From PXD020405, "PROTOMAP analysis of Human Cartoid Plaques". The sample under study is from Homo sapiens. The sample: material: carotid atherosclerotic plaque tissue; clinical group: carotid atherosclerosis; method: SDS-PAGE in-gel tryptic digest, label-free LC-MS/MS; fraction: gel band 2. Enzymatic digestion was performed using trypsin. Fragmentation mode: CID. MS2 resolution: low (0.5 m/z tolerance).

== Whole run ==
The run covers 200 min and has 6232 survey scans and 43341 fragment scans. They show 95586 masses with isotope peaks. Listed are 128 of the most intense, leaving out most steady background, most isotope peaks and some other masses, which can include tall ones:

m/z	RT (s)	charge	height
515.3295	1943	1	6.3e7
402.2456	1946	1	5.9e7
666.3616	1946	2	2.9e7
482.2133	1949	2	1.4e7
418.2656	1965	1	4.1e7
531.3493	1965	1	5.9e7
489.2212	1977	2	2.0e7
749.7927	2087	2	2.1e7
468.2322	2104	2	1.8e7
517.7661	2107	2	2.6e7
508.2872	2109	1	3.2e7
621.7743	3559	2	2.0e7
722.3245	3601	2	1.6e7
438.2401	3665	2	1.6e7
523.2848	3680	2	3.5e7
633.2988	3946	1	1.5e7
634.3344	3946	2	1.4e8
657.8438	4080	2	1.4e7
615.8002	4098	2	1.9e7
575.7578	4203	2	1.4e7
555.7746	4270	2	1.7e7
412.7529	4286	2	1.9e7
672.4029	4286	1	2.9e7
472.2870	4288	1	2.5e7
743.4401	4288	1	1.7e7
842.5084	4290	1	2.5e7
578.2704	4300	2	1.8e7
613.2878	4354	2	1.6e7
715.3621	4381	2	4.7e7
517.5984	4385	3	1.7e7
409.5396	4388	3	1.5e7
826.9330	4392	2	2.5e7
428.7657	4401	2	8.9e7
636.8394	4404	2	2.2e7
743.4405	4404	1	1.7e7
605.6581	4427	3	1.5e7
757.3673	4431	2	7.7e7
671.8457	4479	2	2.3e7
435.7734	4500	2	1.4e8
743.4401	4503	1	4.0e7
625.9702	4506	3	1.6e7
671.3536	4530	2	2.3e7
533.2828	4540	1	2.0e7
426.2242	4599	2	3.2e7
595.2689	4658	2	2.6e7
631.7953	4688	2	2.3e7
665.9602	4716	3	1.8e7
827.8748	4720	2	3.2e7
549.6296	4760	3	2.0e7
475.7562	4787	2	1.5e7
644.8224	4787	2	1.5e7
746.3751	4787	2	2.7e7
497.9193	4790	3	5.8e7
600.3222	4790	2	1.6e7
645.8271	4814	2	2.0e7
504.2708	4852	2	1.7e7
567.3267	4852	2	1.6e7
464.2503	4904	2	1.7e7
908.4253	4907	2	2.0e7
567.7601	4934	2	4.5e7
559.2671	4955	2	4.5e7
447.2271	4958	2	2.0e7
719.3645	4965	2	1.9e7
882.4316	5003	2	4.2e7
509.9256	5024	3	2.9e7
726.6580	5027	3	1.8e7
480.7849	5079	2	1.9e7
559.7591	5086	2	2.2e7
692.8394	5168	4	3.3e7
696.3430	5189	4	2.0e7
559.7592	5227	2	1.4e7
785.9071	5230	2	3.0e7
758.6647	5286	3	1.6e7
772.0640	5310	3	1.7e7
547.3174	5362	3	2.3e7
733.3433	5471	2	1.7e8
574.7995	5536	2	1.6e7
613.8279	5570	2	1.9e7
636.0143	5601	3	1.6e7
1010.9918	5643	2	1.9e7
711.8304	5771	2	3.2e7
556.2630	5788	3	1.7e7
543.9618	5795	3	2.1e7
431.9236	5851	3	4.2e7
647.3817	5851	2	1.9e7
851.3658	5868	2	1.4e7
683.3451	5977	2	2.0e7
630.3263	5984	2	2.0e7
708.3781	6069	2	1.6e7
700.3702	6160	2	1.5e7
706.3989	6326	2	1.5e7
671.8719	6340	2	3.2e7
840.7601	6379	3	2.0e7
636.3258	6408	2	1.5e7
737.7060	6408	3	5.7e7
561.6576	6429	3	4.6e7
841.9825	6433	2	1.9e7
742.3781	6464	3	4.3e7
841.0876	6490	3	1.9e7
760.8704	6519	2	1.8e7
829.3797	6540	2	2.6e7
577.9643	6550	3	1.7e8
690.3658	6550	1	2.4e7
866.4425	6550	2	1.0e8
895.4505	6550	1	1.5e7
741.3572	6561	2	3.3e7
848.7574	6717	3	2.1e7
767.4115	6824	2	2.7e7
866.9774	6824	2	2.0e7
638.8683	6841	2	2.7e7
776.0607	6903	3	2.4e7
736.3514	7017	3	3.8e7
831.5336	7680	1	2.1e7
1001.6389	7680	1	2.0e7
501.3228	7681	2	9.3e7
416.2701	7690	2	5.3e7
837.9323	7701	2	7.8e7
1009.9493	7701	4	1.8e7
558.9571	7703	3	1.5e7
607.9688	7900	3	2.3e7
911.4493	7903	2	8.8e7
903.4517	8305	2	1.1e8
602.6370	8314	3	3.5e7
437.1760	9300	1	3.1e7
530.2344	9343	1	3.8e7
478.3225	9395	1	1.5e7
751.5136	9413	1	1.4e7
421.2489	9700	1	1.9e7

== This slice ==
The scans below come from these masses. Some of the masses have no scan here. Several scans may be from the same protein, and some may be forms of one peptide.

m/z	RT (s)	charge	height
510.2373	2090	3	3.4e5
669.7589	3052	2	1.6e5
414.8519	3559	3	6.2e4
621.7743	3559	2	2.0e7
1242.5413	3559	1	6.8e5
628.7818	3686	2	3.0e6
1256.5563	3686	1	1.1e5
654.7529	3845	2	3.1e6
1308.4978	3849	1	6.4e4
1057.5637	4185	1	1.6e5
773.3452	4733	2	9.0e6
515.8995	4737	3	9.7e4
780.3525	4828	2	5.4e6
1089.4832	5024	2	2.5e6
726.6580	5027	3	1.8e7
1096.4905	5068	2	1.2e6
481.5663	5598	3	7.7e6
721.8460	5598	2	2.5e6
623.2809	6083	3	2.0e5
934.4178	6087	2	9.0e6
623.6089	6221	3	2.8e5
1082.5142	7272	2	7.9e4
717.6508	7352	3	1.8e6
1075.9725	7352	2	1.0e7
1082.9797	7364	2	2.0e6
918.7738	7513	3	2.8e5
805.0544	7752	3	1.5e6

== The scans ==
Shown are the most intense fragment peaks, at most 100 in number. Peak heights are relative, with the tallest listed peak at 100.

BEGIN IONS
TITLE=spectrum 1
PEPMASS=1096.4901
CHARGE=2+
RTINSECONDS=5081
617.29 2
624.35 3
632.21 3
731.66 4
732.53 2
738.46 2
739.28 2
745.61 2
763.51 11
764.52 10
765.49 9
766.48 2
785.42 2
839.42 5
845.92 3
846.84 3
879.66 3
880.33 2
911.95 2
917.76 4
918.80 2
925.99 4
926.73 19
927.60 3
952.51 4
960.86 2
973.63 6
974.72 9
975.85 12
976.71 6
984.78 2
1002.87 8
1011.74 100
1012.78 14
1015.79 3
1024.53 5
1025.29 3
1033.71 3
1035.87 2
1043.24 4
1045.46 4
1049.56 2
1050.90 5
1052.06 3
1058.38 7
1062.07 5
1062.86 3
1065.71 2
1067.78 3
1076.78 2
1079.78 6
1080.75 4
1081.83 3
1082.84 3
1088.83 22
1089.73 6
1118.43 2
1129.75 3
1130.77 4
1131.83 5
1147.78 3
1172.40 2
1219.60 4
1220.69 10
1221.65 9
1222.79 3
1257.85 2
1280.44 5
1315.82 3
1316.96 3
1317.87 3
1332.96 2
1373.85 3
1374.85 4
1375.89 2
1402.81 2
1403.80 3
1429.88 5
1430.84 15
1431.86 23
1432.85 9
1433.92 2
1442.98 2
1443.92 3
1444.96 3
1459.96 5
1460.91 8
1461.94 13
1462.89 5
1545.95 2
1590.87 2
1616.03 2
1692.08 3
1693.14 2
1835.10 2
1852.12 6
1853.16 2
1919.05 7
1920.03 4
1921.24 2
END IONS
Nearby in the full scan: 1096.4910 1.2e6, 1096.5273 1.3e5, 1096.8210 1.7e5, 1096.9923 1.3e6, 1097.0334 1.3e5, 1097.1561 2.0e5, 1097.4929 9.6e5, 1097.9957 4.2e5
Peak labels:
y(6) 763.51
y(8) +PL 973.63
y(9) +R 1129.75
y(10) +W 1315.82
y(12) +SG 1459.96
b(11) 1219.60
b(13) +PL 1429.88
b(10)-H2O 1045.46
Likeliest peptide: GDAVC[+57.0215]TESGWRPLPSC[+57.0215]EE[+14.0157]K, 0.20 or GDAVC[+57.0215]TESGWRPLPSC[+57.0215]E[+14.0157]EK, 0.20 or anything else, 0.60
Localization is not certain.
From: Complement factor H (CFH, P08603), if the peptide is right

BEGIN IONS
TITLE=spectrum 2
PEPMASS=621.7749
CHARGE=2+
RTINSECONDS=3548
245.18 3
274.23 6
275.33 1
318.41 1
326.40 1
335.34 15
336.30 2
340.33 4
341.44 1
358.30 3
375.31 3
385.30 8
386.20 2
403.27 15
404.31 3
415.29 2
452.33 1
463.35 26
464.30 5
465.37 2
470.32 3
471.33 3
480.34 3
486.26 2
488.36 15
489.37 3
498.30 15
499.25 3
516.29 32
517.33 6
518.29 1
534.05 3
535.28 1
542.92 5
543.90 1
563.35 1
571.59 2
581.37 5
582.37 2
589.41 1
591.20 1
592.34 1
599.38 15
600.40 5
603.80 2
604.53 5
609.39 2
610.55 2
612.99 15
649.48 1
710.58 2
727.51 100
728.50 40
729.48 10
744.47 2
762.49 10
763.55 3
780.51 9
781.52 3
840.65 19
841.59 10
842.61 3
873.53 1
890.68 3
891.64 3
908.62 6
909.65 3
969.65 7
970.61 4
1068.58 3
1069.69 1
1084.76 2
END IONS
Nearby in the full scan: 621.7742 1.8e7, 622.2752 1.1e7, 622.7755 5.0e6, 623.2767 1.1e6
Peak labels:
y(2) +C[+57.0215]R 335.34
y(3) +Q 463.35
y(5) +TY 727.51
y(6) +I 840.65
y(7) +E 969.65
y(8)++ +D 542.92
y(9)++ +G 571.59
b(3) +TGD 274.23
b(4) +E 403.27
b(5) +I 516.29
b(7) +TY 780.51
b(8) +Q 908.62
b(9) +C[+57.0215] 1068.58
b(4)-H2O 385.30
b(5)-H2O 498.30
b(6)-H2O 599.38
b(7)-H2O 762.49
b(8)-H2O 890.68
a(4) 375.31
a(5) 488.36
precursor-H2O++ 612.99
b(4)-H2O isotope 386.20
b(4) isotope 404.31
y(3) isotope 464.30
b(5)-H2O isotope 499.25
b(5) isotope 517.33
b(6)-H2O isotope 600.40
y(5) isotope 728.50
b(7)-H2O isotope 763.55
b(7) isotope 781.52
y(6) isotope 841.59
b(8) isotope 909.65
y(7) isotope 970.61
b(9) isotope 1069.69
Likeliest peptide: TGDEITYQC[+57.0215]R, 0.99
From: Complement factor H (CFH, P08603)

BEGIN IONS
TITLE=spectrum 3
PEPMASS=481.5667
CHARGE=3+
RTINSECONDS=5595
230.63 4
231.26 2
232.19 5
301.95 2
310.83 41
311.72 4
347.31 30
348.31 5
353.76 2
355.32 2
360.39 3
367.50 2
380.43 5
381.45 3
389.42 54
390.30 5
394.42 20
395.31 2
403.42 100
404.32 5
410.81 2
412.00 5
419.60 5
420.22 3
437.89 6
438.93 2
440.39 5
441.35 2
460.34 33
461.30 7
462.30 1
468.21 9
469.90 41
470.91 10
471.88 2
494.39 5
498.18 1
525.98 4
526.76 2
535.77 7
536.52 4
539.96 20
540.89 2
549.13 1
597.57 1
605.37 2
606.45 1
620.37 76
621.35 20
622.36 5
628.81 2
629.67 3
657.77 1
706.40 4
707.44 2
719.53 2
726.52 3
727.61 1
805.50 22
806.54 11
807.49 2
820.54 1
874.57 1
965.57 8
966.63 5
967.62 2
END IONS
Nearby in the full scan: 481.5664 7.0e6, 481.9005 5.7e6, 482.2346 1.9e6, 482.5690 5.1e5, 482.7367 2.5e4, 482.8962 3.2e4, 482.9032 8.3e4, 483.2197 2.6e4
Peak labels:
y(2) +GR 232.19
y(3) +N[+0.9840] 347.31
y(4) +I 460.34
y(5) +C[+57.0215] 620.37
y(5)++ 310.83
y(6) +V 719.53
y(6)++ 360.39
y(7)++ +T 410.81
y(9)++ +IH 535.77
b(4)-H2O 468.21
b(6)-H2O 706.40
b(7)-H2O 805.50
b(7)-H2O++ 403.42
b(8)-H2O 965.57
b(9)-H2O++ 539.96
y(4) isotope 461.30
y(5) isotope 621.35
b(6)-H2O isotope 707.44
b(7)-H2O isotope 806.54
b(8)-H2O isotope 966.63
Likeliest peptide: EGWIHTVC[+57.0215]IN[+0.9840]GR, 0.90
From: Complement factor H (CFH, P08603)

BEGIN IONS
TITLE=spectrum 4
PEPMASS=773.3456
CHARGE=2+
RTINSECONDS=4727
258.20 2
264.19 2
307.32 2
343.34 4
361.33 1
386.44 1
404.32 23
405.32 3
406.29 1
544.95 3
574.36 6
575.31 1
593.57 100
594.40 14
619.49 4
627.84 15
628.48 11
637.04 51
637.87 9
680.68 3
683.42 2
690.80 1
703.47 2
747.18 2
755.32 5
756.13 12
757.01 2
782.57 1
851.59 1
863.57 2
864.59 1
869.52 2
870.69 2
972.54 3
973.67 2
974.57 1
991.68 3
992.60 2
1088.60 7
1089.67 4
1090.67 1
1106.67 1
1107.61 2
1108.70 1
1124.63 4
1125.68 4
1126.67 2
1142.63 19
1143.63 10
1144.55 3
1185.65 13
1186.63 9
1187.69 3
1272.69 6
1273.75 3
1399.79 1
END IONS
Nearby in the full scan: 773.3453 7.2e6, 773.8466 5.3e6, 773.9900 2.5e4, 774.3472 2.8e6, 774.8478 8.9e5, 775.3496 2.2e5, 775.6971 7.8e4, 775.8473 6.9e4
Peak labels:
y(3) +PC[+57.0215]K 404.32
y(5) +GL 574.36
y(7) +C[+57.0215]E 863.57
y(8) +Q 991.68
y(9) +P 1088.60
y(9)++ 544.95
y(10) +P 1185.65
y(10)++ 593.57
y(11) +S 1272.69
y(11)++ 637.04
y(12)++ +S 680.68
b(6) 683.42
b(8) +C[+57.0215]E 972.54
b(10) +GL 1142.63
y(11)-H2O++ 627.84
b(3)-H2O 343.34
b(10)-H2O 1124.63
y(3) isotope 405.32
y(5) isotope 575.31
y(7) isotope 864.59
y(8) isotope 992.60
y(9) isotope 1089.67
b(10) isotope 1143.63
y(10) isotope 1186.63
y(11) isotope 1273.75
Likeliest peptide: WSSPPQC[+57.0215]EGLPC[+57.0215]K, 0.99
From: Complement factor H (CFH, P08603)

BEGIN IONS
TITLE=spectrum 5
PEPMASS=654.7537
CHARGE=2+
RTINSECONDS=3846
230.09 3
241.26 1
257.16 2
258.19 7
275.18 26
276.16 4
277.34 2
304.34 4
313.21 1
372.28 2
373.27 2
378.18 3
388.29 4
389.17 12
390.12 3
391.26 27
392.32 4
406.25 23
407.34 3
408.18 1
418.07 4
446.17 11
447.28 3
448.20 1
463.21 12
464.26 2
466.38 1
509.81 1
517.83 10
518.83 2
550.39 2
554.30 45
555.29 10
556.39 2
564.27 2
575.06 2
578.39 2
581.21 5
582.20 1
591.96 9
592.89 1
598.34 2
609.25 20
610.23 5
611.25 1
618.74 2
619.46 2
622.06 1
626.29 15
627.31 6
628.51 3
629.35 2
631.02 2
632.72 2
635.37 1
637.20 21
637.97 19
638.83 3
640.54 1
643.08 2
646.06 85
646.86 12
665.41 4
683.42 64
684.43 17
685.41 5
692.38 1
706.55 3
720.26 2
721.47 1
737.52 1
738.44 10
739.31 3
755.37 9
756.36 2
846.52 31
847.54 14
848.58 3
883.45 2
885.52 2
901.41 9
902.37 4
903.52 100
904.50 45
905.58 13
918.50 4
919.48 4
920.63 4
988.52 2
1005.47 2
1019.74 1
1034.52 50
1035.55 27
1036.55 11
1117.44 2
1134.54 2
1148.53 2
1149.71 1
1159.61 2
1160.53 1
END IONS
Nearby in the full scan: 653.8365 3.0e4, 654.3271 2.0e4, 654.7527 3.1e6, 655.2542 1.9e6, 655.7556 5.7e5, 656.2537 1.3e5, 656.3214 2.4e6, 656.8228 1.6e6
Peak labels:
y(2) +ER 304.34
y(3) +S 391.26
y(4) +Y 554.30
y(5) +E 683.42
y(6) +Y 846.52
y(7) +G 903.52
y(8) +M 1034.52
y(8)++ 517.83
y(9) +N 1148.53
b(2) +C[+57.0215]N 275.18
b(3) +M 406.25
b(4) +G 463.21
b(5) +Y 626.29
b(6) +E 755.37
b(7) +Y 918.50
b(8) +S 1005.47
b(9) +E 1134.54
y(3)-H2O 373.27
y(5)-H2O 665.41
b(2)-H2O 257.16
b(2)-NH3 258.19
b(3)-H2O 388.29
b(3)-NH3 389.17
b(4)-NH3 446.17
b(5)-NH3 609.25
b(7)-NH3 901.41
a(3) 378.18
a(5) 598.34
precursor-H2O++ 646.06
b(3)-NH3 isotope 390.12
y(3) isotope 392.32
b(3) isotope 407.34
b(4)-NH3 isotope 447.28
b(4) isotope 464.26
y(4) isotope 555.29
b(5)-NH3 isotope 610.23
b(5) isotope 627.31
y(5) isotope 684.43
b(6) isotope 756.36
y(6) isotope 847.54
b(7)-NH3 isotope 902.37
y(7) isotope 904.50
y(8) isotope 1035.55
y(9) isotope 1149.71
Likeliest peptide: C[+57.0215]NMGYEYSER, 0.99
From: Complement factor H (CFH, P08603)

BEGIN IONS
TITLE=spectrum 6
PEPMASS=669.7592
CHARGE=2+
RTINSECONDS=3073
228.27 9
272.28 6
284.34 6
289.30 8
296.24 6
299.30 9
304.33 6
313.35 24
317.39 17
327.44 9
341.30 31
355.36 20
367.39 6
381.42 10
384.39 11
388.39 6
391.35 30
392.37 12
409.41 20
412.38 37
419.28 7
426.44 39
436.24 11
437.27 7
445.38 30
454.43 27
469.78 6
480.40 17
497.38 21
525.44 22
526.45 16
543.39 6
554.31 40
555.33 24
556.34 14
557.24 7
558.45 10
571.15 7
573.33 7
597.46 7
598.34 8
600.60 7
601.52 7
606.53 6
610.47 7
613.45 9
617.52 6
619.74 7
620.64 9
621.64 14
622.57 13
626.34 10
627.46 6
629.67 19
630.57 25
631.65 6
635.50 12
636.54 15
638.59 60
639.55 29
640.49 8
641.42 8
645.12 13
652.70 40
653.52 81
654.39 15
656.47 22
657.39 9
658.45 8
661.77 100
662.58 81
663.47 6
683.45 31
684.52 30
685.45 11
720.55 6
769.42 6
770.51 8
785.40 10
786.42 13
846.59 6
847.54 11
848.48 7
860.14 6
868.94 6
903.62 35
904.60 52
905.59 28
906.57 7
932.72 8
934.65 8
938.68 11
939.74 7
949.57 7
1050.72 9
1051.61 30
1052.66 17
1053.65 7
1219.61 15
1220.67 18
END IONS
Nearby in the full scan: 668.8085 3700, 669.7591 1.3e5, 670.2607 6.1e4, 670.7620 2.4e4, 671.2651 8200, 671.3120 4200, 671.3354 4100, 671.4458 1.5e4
Against scan 5, the neutral mass is about 30.01 Da heavier. Recurring here: that scan's y(2), y(3), y(4), y(5), y(6) and y(7). Shifted by that mass: scan 5's b(3) to 436.24, b(5) to 656.47, b(6) to 785.40.
Peak labels:
y(2) +ER 304.33
y(3) +S 391.35
y(4) +Y 554.31
y(5) +E 683.45
y(6) +Y 846.59
y(7) +G 903.62
y(8) +M[+15.9949] 1050.72
b(2) +C[+71.0371]N 289.30
b(3) +M[+15.9949] 436.24
b(5) +GY 656.47
b(6) +E 785.40
b(2)-NH3 272.28
b(3)-NH3 419.28
b(5) isotope 657.39
Likeliest peptide: C[+71.0371]NM[+15.9949]GYEYSER, 0.75 or anything else, 0.25
From: Complement factor H (CFH, P08603), if the peptide is right

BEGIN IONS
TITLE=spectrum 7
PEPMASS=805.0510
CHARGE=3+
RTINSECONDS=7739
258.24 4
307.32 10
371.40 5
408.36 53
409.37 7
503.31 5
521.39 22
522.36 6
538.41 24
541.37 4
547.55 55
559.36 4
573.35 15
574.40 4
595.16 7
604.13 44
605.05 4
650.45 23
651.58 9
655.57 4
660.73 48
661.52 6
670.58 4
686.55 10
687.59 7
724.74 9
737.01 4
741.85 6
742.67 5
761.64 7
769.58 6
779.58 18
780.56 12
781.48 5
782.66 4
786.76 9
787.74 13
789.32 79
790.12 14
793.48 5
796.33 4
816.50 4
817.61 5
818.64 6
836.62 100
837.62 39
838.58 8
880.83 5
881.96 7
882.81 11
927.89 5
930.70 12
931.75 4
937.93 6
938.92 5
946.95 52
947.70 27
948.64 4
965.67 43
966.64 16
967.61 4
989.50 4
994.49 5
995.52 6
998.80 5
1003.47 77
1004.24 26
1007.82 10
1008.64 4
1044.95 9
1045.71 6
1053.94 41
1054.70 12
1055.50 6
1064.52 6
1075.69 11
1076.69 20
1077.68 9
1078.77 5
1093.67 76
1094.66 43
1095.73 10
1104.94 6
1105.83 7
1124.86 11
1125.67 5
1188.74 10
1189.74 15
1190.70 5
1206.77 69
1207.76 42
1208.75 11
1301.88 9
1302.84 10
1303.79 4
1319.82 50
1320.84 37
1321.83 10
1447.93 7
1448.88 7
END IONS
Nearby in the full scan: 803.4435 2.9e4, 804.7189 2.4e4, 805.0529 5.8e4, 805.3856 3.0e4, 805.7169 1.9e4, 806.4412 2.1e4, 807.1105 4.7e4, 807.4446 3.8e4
Peak labels:
y(2) +C[+57.0215]K 307.32
y(3) +T 408.36
y(4) +I 521.39
y(5) +E 650.45
y(6) +E 779.58
y(7) +G 836.62
y(8) +E 965.67
y(9) +Q[+0.9840] 1094.66
b(5) 559.36
b(7) +QE 816.50
b(8) +N 930.70
b(9) +Y 1093.67
b(9)++ 547.55
b(10) +L 1206.77
b(10)++ 604.13
b(11) +I 1319.82
b(11)++ 660.73
b(12) +Q[+0.9840] 1448.88
b(13)++ +E 789.32
b(15)++ +GE 882.81
b(16)++ +E 946.95
b(17)++ +I 1003.47
b(18)++ +T 1053.94
b(5)-H2O 541.37
b(6)-NH3 670.58
b(9)-H2O 1075.69
b(10)-H2O 1188.74
b(11)-H2O 1301.88
a(4) 371.40
b(9)-NH3 or y(9)-H2O 1076.69
y(10)-H2O or b(10)-NH3 1189.74
y(11)-H2O or b(11)-NH3 1302.84
y(3) isotope 409.37
y(4) isotope 522.36
y(5) isotope 651.58
y(6) isotope 780.56
y(7) isotope 837.62
b(8) isotope 931.75
y(8) isotope 966.64
y(9) isotope 1095.73
Likeliest peptide: VSVLC[+57.0215]QENYLIQ[+0.9840]EGEEITC[+57.0215]K, 0.60 or VSVLC[+57.0215]QEN[+0.9840]YLIQEGEEITC[+57.0215]K, 0.35
Localization is not certain.
From: Complement factor H (CFH, P08603)

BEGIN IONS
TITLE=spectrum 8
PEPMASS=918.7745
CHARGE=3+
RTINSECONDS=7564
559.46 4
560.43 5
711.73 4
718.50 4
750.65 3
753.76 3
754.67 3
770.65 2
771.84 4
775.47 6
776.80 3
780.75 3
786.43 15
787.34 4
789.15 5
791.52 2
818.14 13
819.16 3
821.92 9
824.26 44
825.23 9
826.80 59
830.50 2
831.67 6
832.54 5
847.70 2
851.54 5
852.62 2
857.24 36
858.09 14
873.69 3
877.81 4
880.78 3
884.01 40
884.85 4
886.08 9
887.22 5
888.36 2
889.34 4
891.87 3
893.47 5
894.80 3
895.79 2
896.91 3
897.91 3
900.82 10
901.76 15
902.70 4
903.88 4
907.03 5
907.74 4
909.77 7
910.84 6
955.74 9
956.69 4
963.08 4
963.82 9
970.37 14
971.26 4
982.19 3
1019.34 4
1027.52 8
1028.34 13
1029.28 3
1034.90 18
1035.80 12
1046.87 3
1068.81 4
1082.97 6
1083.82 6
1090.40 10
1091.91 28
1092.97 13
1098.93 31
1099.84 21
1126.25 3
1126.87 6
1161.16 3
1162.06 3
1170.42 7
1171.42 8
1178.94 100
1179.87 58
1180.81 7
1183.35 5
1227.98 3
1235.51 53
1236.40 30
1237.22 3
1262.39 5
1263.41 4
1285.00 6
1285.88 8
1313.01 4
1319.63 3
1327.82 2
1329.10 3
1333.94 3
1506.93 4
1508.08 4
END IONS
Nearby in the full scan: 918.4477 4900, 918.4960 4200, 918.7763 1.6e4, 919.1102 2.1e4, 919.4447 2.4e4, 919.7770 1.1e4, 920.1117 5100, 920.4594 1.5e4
Peak labels: no assignments
Likeliest peptide: not identified

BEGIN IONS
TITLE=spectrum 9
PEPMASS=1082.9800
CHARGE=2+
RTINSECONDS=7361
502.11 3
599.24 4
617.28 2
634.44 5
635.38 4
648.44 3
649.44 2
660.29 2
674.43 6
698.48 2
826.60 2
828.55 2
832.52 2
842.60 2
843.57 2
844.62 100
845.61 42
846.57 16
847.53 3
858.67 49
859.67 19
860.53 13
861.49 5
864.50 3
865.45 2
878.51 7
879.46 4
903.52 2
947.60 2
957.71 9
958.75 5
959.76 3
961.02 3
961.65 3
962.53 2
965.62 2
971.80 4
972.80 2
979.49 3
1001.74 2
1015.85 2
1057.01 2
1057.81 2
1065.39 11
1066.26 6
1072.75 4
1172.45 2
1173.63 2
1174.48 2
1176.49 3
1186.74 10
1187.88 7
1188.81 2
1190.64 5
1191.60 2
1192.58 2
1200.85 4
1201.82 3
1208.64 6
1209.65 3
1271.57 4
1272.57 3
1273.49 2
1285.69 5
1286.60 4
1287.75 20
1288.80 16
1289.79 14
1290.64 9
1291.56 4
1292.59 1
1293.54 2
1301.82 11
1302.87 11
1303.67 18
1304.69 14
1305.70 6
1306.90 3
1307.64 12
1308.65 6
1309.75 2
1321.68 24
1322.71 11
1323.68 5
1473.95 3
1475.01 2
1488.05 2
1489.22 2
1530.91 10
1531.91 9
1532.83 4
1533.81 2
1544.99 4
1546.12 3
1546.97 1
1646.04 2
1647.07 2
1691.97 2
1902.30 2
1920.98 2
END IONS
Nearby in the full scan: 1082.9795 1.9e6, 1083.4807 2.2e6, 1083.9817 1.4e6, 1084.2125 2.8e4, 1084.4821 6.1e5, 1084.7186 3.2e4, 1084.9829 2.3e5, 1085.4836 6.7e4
Peak labels:
y(5) 634.44
y(7) +PI 844.62
y(8) +I 957.71
y(9) +D 1072.75
y(10) +N 1186.74
y(11) +T 1287.75
y(12) +W 1473.95
y(13) +G 1530.91
y(14) +D 1646.04
b(7) 878.51
b(8) +T 979.49
b(10) +ND 1208.64
b(11) +I 1321.68
b(6)-H2O 674.43
b(10)-H2O 1190.64
b(11)-H2O 1303.67
y(7) isotope 845.61
b(7) isotope 879.46
y(8) isotope 958.75
y(10) isotope 1187.88
b(10) isotope 1209.65
y(11) isotope 1288.80
b(11)-H2O isotope 1304.69
b(11) isotope 1322.71
y(12) isotope 1475.01
y(13) isotope 1531.91
y(14) isotope 1647.07
Likeliest peptide: E[+14.0157]C[+57.0215]DTDGWTNDIPIC[+57.0215]EVVK, 0.45 or EC[+57.0215]D[+14.0157]TDGWTNDIPIC[+57.0215]EVVK, 0.40 or anything else, 0.15
Localization is not certain.
From: Complement factor H (CFH, P08603)

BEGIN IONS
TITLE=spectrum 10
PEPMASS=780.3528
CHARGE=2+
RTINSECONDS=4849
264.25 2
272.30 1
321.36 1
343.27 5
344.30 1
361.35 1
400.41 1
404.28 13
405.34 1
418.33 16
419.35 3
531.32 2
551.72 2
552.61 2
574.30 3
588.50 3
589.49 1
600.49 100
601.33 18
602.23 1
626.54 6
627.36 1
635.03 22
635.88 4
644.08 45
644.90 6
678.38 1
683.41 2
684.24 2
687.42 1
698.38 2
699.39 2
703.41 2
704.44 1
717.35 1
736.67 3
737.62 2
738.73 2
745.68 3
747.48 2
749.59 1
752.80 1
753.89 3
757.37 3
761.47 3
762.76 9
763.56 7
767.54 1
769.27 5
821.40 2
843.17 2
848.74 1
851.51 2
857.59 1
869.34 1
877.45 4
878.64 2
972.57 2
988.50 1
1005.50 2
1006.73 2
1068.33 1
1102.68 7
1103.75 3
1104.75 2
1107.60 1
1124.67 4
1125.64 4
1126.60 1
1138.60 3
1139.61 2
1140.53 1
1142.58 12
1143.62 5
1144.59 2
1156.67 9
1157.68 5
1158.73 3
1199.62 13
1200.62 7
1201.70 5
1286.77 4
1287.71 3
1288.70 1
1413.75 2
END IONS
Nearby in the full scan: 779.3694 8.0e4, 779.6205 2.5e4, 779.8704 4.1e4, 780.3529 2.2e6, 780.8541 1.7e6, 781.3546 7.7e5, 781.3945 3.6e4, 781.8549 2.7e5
Against scan 4, this peptide measures about 14.01 Da heavier. The peaks in common include that scan's y(3) and y(5). Shifted by that mass: that scan's b(10) to 1156.67, y(7) to 877.45, y(8) to 1005.50, y(9) to 1102.68, y(10) to 1199.62.
Peak labels:
y(3) +PC[+57.0215]K 404.28
y(5) +GL 574.30
y(6) +E 703.41
y(7) +C[+71.0371] 877.45
y(8) +Q 1005.50
y(9) +P 1102.68
y(10) +P 1199.62
y(10)++ 600.49
y(11) +S 1286.77
y(11)++ 644.08
b(10) 1156.67
b(12) +PC[+57.0215] 1413.75
y(11)-H2O++ 635.03
b(3)-H2O 343.27
b(10)-H2O 1138.60
y(3) isotope 405.34
y(7) isotope 878.64
y(9) isotope 1103.75
b(10) isotope 1157.68
y(10) isotope 1200.62
y(11) isotope 1287.71
Likeliest peptide: WSSPPQC[+71.0371]EGLPC[+57.0215]K, 0.65 or anything else, 0.35
From: Complement factor H (CFH, P08603), if the peptide is right

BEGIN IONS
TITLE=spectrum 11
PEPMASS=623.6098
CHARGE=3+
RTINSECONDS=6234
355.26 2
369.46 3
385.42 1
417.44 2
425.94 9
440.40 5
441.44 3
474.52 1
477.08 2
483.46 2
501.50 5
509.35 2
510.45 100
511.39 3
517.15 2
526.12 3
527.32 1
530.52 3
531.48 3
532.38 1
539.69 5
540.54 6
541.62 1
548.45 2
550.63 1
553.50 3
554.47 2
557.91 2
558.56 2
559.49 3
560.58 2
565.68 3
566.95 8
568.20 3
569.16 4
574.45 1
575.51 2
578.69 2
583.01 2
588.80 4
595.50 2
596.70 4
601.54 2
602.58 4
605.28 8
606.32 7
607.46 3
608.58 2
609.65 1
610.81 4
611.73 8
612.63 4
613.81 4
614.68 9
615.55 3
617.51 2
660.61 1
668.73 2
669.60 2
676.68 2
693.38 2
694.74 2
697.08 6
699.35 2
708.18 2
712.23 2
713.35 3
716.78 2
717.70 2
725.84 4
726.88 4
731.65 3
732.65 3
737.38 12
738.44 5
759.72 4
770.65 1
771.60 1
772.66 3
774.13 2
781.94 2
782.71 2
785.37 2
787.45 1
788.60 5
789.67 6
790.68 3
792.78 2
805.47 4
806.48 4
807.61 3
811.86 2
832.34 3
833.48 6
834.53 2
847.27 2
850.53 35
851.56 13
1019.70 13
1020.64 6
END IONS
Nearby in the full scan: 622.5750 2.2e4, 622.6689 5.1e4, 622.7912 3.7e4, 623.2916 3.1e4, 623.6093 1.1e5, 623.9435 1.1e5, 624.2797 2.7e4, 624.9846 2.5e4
Peak labels:
y(9) 1019.70
y(9)++ 510.45
y(10)++ +I 566.95
b(6) 737.38
b(7) +I 850.53
b(7)++ 425.94
b(6) isotope 738.44
b(7) isotope 851.56
y(9) isotope 1020.64
Likeliest peptide: SC[+57.0215]DNPYIPN[+0.9840]GDYSPLR, 0.60 or anything else, 0.40
From: Complement factor H (CFH, P08603), if the peptide is right

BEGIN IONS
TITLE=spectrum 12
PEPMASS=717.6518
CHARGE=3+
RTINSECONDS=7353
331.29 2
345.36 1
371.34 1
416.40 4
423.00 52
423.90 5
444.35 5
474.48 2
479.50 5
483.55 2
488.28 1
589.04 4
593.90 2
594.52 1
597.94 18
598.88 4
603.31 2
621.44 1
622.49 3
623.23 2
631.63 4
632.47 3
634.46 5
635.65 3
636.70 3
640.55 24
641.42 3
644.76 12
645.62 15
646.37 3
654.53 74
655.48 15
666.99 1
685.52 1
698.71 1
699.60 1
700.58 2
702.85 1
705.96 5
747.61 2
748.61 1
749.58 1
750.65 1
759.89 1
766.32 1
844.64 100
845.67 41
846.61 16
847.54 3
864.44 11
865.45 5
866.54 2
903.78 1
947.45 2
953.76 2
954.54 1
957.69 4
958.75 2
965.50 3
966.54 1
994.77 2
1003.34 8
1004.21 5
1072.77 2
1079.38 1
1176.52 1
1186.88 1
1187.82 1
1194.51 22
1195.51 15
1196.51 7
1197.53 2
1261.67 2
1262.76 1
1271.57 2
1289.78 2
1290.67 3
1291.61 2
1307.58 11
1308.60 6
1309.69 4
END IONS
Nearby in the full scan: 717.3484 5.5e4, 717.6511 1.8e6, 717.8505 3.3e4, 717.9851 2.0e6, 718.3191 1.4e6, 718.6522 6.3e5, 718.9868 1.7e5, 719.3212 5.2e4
Peak labels:
y(5) 634.46
y(6) +I 747.61
y(7) +P 844.64
y(7)++ 423.00
y(8) +I 957.69
y(8)++ 479.50
y(11)++ +TND 644.76
b(7) 864.44
b(8) +T 965.50
b(10) +ND 1194.51
b(10)++ 597.94
b(11) +I 1307.58
b(11)++ 654.53
b(5)-H2O 603.31
b(11)-H2O++ 645.62
b(17)++ or y(17)-NH3++ 1003.34
y(6) isotope 748.61
y(7) isotope 845.67
b(7) isotope 865.45
y(8) isotope 958.75
b(8) isotope 966.54
b(10) isotope 1195.51
b(11) isotope 1308.60
Likeliest peptide: EC[+57.0215]DTDGWTNDIPIC[+57.0215]EVVK, 0.99
From: Complement factor H (CFH, P08603)

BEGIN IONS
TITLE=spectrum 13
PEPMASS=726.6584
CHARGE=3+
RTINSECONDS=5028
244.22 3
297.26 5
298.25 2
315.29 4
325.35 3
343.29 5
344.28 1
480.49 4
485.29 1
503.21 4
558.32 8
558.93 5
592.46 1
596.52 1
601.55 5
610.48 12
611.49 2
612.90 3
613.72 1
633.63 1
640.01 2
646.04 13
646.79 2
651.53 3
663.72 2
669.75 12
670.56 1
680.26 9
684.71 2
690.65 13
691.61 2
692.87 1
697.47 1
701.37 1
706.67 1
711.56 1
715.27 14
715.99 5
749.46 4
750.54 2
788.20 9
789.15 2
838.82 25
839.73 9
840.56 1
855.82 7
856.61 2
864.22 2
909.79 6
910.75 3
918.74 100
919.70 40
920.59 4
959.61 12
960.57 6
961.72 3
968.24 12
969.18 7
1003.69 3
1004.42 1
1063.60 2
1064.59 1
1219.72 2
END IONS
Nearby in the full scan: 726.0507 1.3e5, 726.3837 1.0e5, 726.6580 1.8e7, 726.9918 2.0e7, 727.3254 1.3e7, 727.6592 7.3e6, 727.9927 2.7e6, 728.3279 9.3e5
Peak labels:
y(6) 749.46
y(8)++ +PL 480.49
y(9)++ +R 558.32
y(10)++ +W 651.53
y(11)++ +G 680.26
y(13)++ +ES 788.20
y(14)++ +T 838.82
y(15)++ +C[+57.0215] 918.74
y(15)+++ 612.90
y(16)++ +V 968.24
y(16)+++ 646.04
y(17)++ +A 1003.69
y(17)+++ 669.75
b(3) +GDA 244.22
b(4) +V 343.29
b(5) +C[+57.0215] 503.21
b(10) 1063.60
b(11)++ +R 610.48
b(7)-H2O or b(13)++ 715.27
y(8) or y(16)-NH3++ 959.61
y(6) isotope 750.54
b(10) isotope 1064.59
Likeliest peptide: GDAVC[+57.0215]TESGWRPLPSC[+57.0215]EEK, 0.99
From: Complement factor H (CFH, P08603)

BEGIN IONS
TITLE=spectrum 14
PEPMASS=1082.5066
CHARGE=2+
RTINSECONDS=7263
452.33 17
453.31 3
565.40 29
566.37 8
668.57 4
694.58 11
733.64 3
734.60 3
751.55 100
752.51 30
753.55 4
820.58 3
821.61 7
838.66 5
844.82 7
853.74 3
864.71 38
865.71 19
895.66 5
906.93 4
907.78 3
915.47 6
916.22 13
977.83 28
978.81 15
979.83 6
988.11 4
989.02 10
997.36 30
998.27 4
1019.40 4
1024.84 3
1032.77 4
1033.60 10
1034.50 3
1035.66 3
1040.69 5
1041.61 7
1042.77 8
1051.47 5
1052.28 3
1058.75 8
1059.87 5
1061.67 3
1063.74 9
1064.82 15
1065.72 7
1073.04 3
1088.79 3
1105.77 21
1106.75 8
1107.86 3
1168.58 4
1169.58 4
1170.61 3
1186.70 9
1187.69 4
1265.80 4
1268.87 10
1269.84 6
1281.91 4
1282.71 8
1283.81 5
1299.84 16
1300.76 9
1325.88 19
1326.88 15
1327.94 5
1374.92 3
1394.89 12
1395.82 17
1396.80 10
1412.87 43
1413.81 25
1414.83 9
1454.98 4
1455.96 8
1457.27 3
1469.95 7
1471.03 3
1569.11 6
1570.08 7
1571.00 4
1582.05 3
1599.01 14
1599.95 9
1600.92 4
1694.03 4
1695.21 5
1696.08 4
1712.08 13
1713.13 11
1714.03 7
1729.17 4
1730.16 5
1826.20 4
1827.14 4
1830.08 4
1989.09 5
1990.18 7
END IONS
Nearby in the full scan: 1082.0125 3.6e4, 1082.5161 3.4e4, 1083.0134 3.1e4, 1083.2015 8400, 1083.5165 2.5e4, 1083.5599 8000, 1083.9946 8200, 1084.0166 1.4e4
Peak labels:
y(3) +NYR 452.33
y(4) +I 565.40
y(5) +E 694.58
y(6) +G 751.55
y(7) +L 864.71
y(8) +L 977.83
y(12) 1455.96
y(13) +N 1570.08
y(14) +C[+57.0215] 1730.16
y(15)++ +T 916.22
y(16)++ +Y 997.36
b(7) 838.66
b(8) +G 895.66
b(9) +Y 1058.75
y(6)-H2O 733.64
y(9)-H2O 1088.79
y(14)-H2O 1712.08
b(7)-H2O 820.58
b(7)-NH3 821.61
b(9)-H2O 1040.69
b(9)-NH3 1041.61
b(10)-H2O 1169.58
b(11)-H2O 1282.71
b(12)-H2O 1395.82
y(3) isotope 453.31
y(4) isotope 566.37
y(6) isotope 752.51
y(7) isotope 865.71
y(8) isotope 978.81
b(9) isotope 1059.87
y(13) isotope 1571.00
y(14)-H2O isotope 1713.13
Likeliest peptide: AVYTC[+57.0215]NEGYQ[+0.9840]LLGEINYR, 0.75 or AVYTC[+57.0215]N[+0.9840]EGYQLLGEINYR, 0.10 or AVYTC[+57.0215]NEGYQLLGEINYR via the M+1 peak, 0.05
From: Complement factor H (CFH, P08603)

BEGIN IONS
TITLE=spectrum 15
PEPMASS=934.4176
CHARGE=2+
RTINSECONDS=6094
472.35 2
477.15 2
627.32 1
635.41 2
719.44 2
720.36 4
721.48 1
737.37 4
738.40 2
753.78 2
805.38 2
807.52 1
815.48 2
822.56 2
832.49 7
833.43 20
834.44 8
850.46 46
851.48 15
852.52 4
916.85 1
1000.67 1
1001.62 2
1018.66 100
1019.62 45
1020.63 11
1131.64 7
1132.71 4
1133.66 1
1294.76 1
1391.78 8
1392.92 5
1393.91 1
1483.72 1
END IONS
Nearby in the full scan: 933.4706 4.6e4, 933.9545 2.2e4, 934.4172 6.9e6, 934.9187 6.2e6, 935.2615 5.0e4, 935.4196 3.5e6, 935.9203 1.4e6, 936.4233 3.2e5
Peak labels:
y(4) 472.35
y(5) +Y 635.41
y(7) +GD 807.52
y(9) +PN 1018.66
y(10) +I 1131.64
y(12) +PY 1391.78
y(13)++ +N 753.78
b(4) 477.15
b(6) +PY 737.37
b(7) +I 850.46
b(13) 1483.72
b(6)-H2O 719.44
b(6)-NH3 720.36
b(7)-H2O 832.49
b(7)-NH3 833.43
a(7) 822.56
b(6)-NH3 isotope 721.48
b(6) isotope 738.40
b(7)-NH3 isotope 834.44
b(7) isotope 851.48
y(9) isotope 1019.62
y(10) isotope 1132.71
y(12) isotope 1392.92
Likeliest peptide: SC[+57.0215]DNPYIPNGDYSPLR, 0.99
From: Complement factor H (CFH, P08603)

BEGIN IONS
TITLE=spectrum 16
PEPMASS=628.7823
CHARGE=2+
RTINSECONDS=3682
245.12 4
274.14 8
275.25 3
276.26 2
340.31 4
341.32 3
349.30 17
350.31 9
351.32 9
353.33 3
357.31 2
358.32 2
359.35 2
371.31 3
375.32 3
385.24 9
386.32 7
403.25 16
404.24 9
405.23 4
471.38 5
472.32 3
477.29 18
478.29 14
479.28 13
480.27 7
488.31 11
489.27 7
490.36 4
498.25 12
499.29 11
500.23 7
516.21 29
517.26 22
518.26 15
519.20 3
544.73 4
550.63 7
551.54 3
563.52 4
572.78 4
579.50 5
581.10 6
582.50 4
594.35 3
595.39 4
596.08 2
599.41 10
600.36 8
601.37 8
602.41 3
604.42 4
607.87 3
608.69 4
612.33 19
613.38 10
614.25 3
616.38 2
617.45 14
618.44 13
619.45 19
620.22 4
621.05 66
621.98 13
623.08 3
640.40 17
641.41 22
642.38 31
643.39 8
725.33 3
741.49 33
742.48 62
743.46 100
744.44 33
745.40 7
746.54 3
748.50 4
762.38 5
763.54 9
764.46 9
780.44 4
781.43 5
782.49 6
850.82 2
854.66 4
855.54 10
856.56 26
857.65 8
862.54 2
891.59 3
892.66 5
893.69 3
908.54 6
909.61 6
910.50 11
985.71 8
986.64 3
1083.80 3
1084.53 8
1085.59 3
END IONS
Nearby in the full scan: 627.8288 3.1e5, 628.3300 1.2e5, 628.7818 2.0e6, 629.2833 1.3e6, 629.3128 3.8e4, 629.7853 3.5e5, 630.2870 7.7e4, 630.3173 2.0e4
Relative to scan 2, the neutral mass is about 14.01 Da heavier. The peaks in common include that scan's b(3), b(4), b(5), b(7) and b(8). Shifted by that mass: scan 2's y(2) to 349.30, y(3) to 477.29, y(5) to 741.49.
Peak labels:
y(2) +C[+57.0215]R[+14.0157] 349.30
y(3) +Q 477.29
y(4) +Y 640.40
y(5) +T 741.49
b(3) +TGD 274.14
b(4) +E 403.25
b(5) +I 516.21
b(6) +T 617.45
b(7) +Y 780.44
b(8) +Q 908.54
b(4)-H2O 385.24
b(5)-H2O 498.25
b(6)-H2O 599.41
b(7)-H2O 762.38
a(4) 375.32
a(5) 488.31
Likeliest peptide: TGDEITYQC[+57.0215]R[+14.0157], 0.90
From: Complement factor H (CFH, P08603)

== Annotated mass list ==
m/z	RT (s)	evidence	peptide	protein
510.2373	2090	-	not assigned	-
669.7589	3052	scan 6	C[+71.0371]NM[+15.9949]GYEYSER (uncertain)	CFH, if the peptide is right
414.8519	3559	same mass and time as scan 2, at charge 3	TGDEITYQC[+57.0215]R	CFH
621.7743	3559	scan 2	TGDEITYQC[+57.0215]R	CFH
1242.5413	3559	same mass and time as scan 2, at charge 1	TGDEITYQC[+57.0215]R	CFH
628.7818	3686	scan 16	TGDEITYQC[+57.0215]R[+14.0157]	CFH
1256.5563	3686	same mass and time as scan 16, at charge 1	TGDEITYQC[+57.0215]R[+14.0157]	CFH
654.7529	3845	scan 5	C[+57.0215]NMGYEYSER	CFH
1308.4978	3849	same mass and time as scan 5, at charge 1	C[+57.0215]NMGYEYSER	CFH
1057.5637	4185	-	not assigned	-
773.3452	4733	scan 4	WSSPPQC[+57.0215]EGLPC[+57.0215]K	CFH
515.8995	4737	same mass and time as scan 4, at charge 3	WSSPPQC[+57.0215]EGLPC[+57.0215]K	CFH
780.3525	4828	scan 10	WSSPPQC[+71.0371]EGLPC[+57.0215]K (uncertain)	CFH, if the peptide is right
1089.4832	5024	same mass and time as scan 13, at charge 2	GDAVC[+57.0215]TESGWRPLPSC[+57.0215]EEK	CFH
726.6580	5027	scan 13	GDAVC[+57.0215]TESGWRPLPSC[+57.0215]EEK	CFH
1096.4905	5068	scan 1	GDAVC[+57.0215]TESGWRPLPSC[+57.0215]EE[+14.0157]K (only a guess)	CFH, if the peptide is right
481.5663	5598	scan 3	EGWIHTVC[+57.0215]IN[+0.9840]GR	CFH
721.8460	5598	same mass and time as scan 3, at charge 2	EGWIHTVC[+57.0215]IN[+0.9840]GR	CFH
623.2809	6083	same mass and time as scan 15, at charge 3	SC[+57.0215]DNPYIPNGDYSPLR	CFH
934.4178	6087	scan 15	SC[+57.0215]DNPYIPNGDYSPLR	CFH
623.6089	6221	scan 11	SC[+57.0215]DNPYIPN[+0.9840]GDYSPLR (uncertain)	CFH, if the peptide is right
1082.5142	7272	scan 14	AVYTC[+57.0215]NEGYQ[+0.9840]LLGEINYR (modification uncertain)	CFH
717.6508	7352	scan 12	EC[+57.0215]DTDGWTNDIPIC[+57.0215]EVVK	CFH
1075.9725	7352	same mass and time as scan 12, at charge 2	EC[+57.0215]DTDGWTNDIPIC[+57.0215]EVVK	CFH
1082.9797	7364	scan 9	E[+14.0157]C[+57.0215]DTDGWTNDIPIC[+57.0215]EVVK (site uncertain)	CFH
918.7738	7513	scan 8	not assigned	-
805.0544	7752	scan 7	VSVLC[+57.0215]QENYLIQ[+0.9840]EGEEITC[+57.0215]K (site uncertain)	CFH

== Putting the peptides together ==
- Scans 2, 3, 4, 5, 7, 9, 12, 13, 14, 15 and 16: 9 peptides of Complement factor H (CFH, P08603). These scans cover residues 110-145, 237-281, 286-295, 785-796, 835-854 and 920-932 of its 1231 residues. Scans 1, 6, 10 and 11 may belong here too.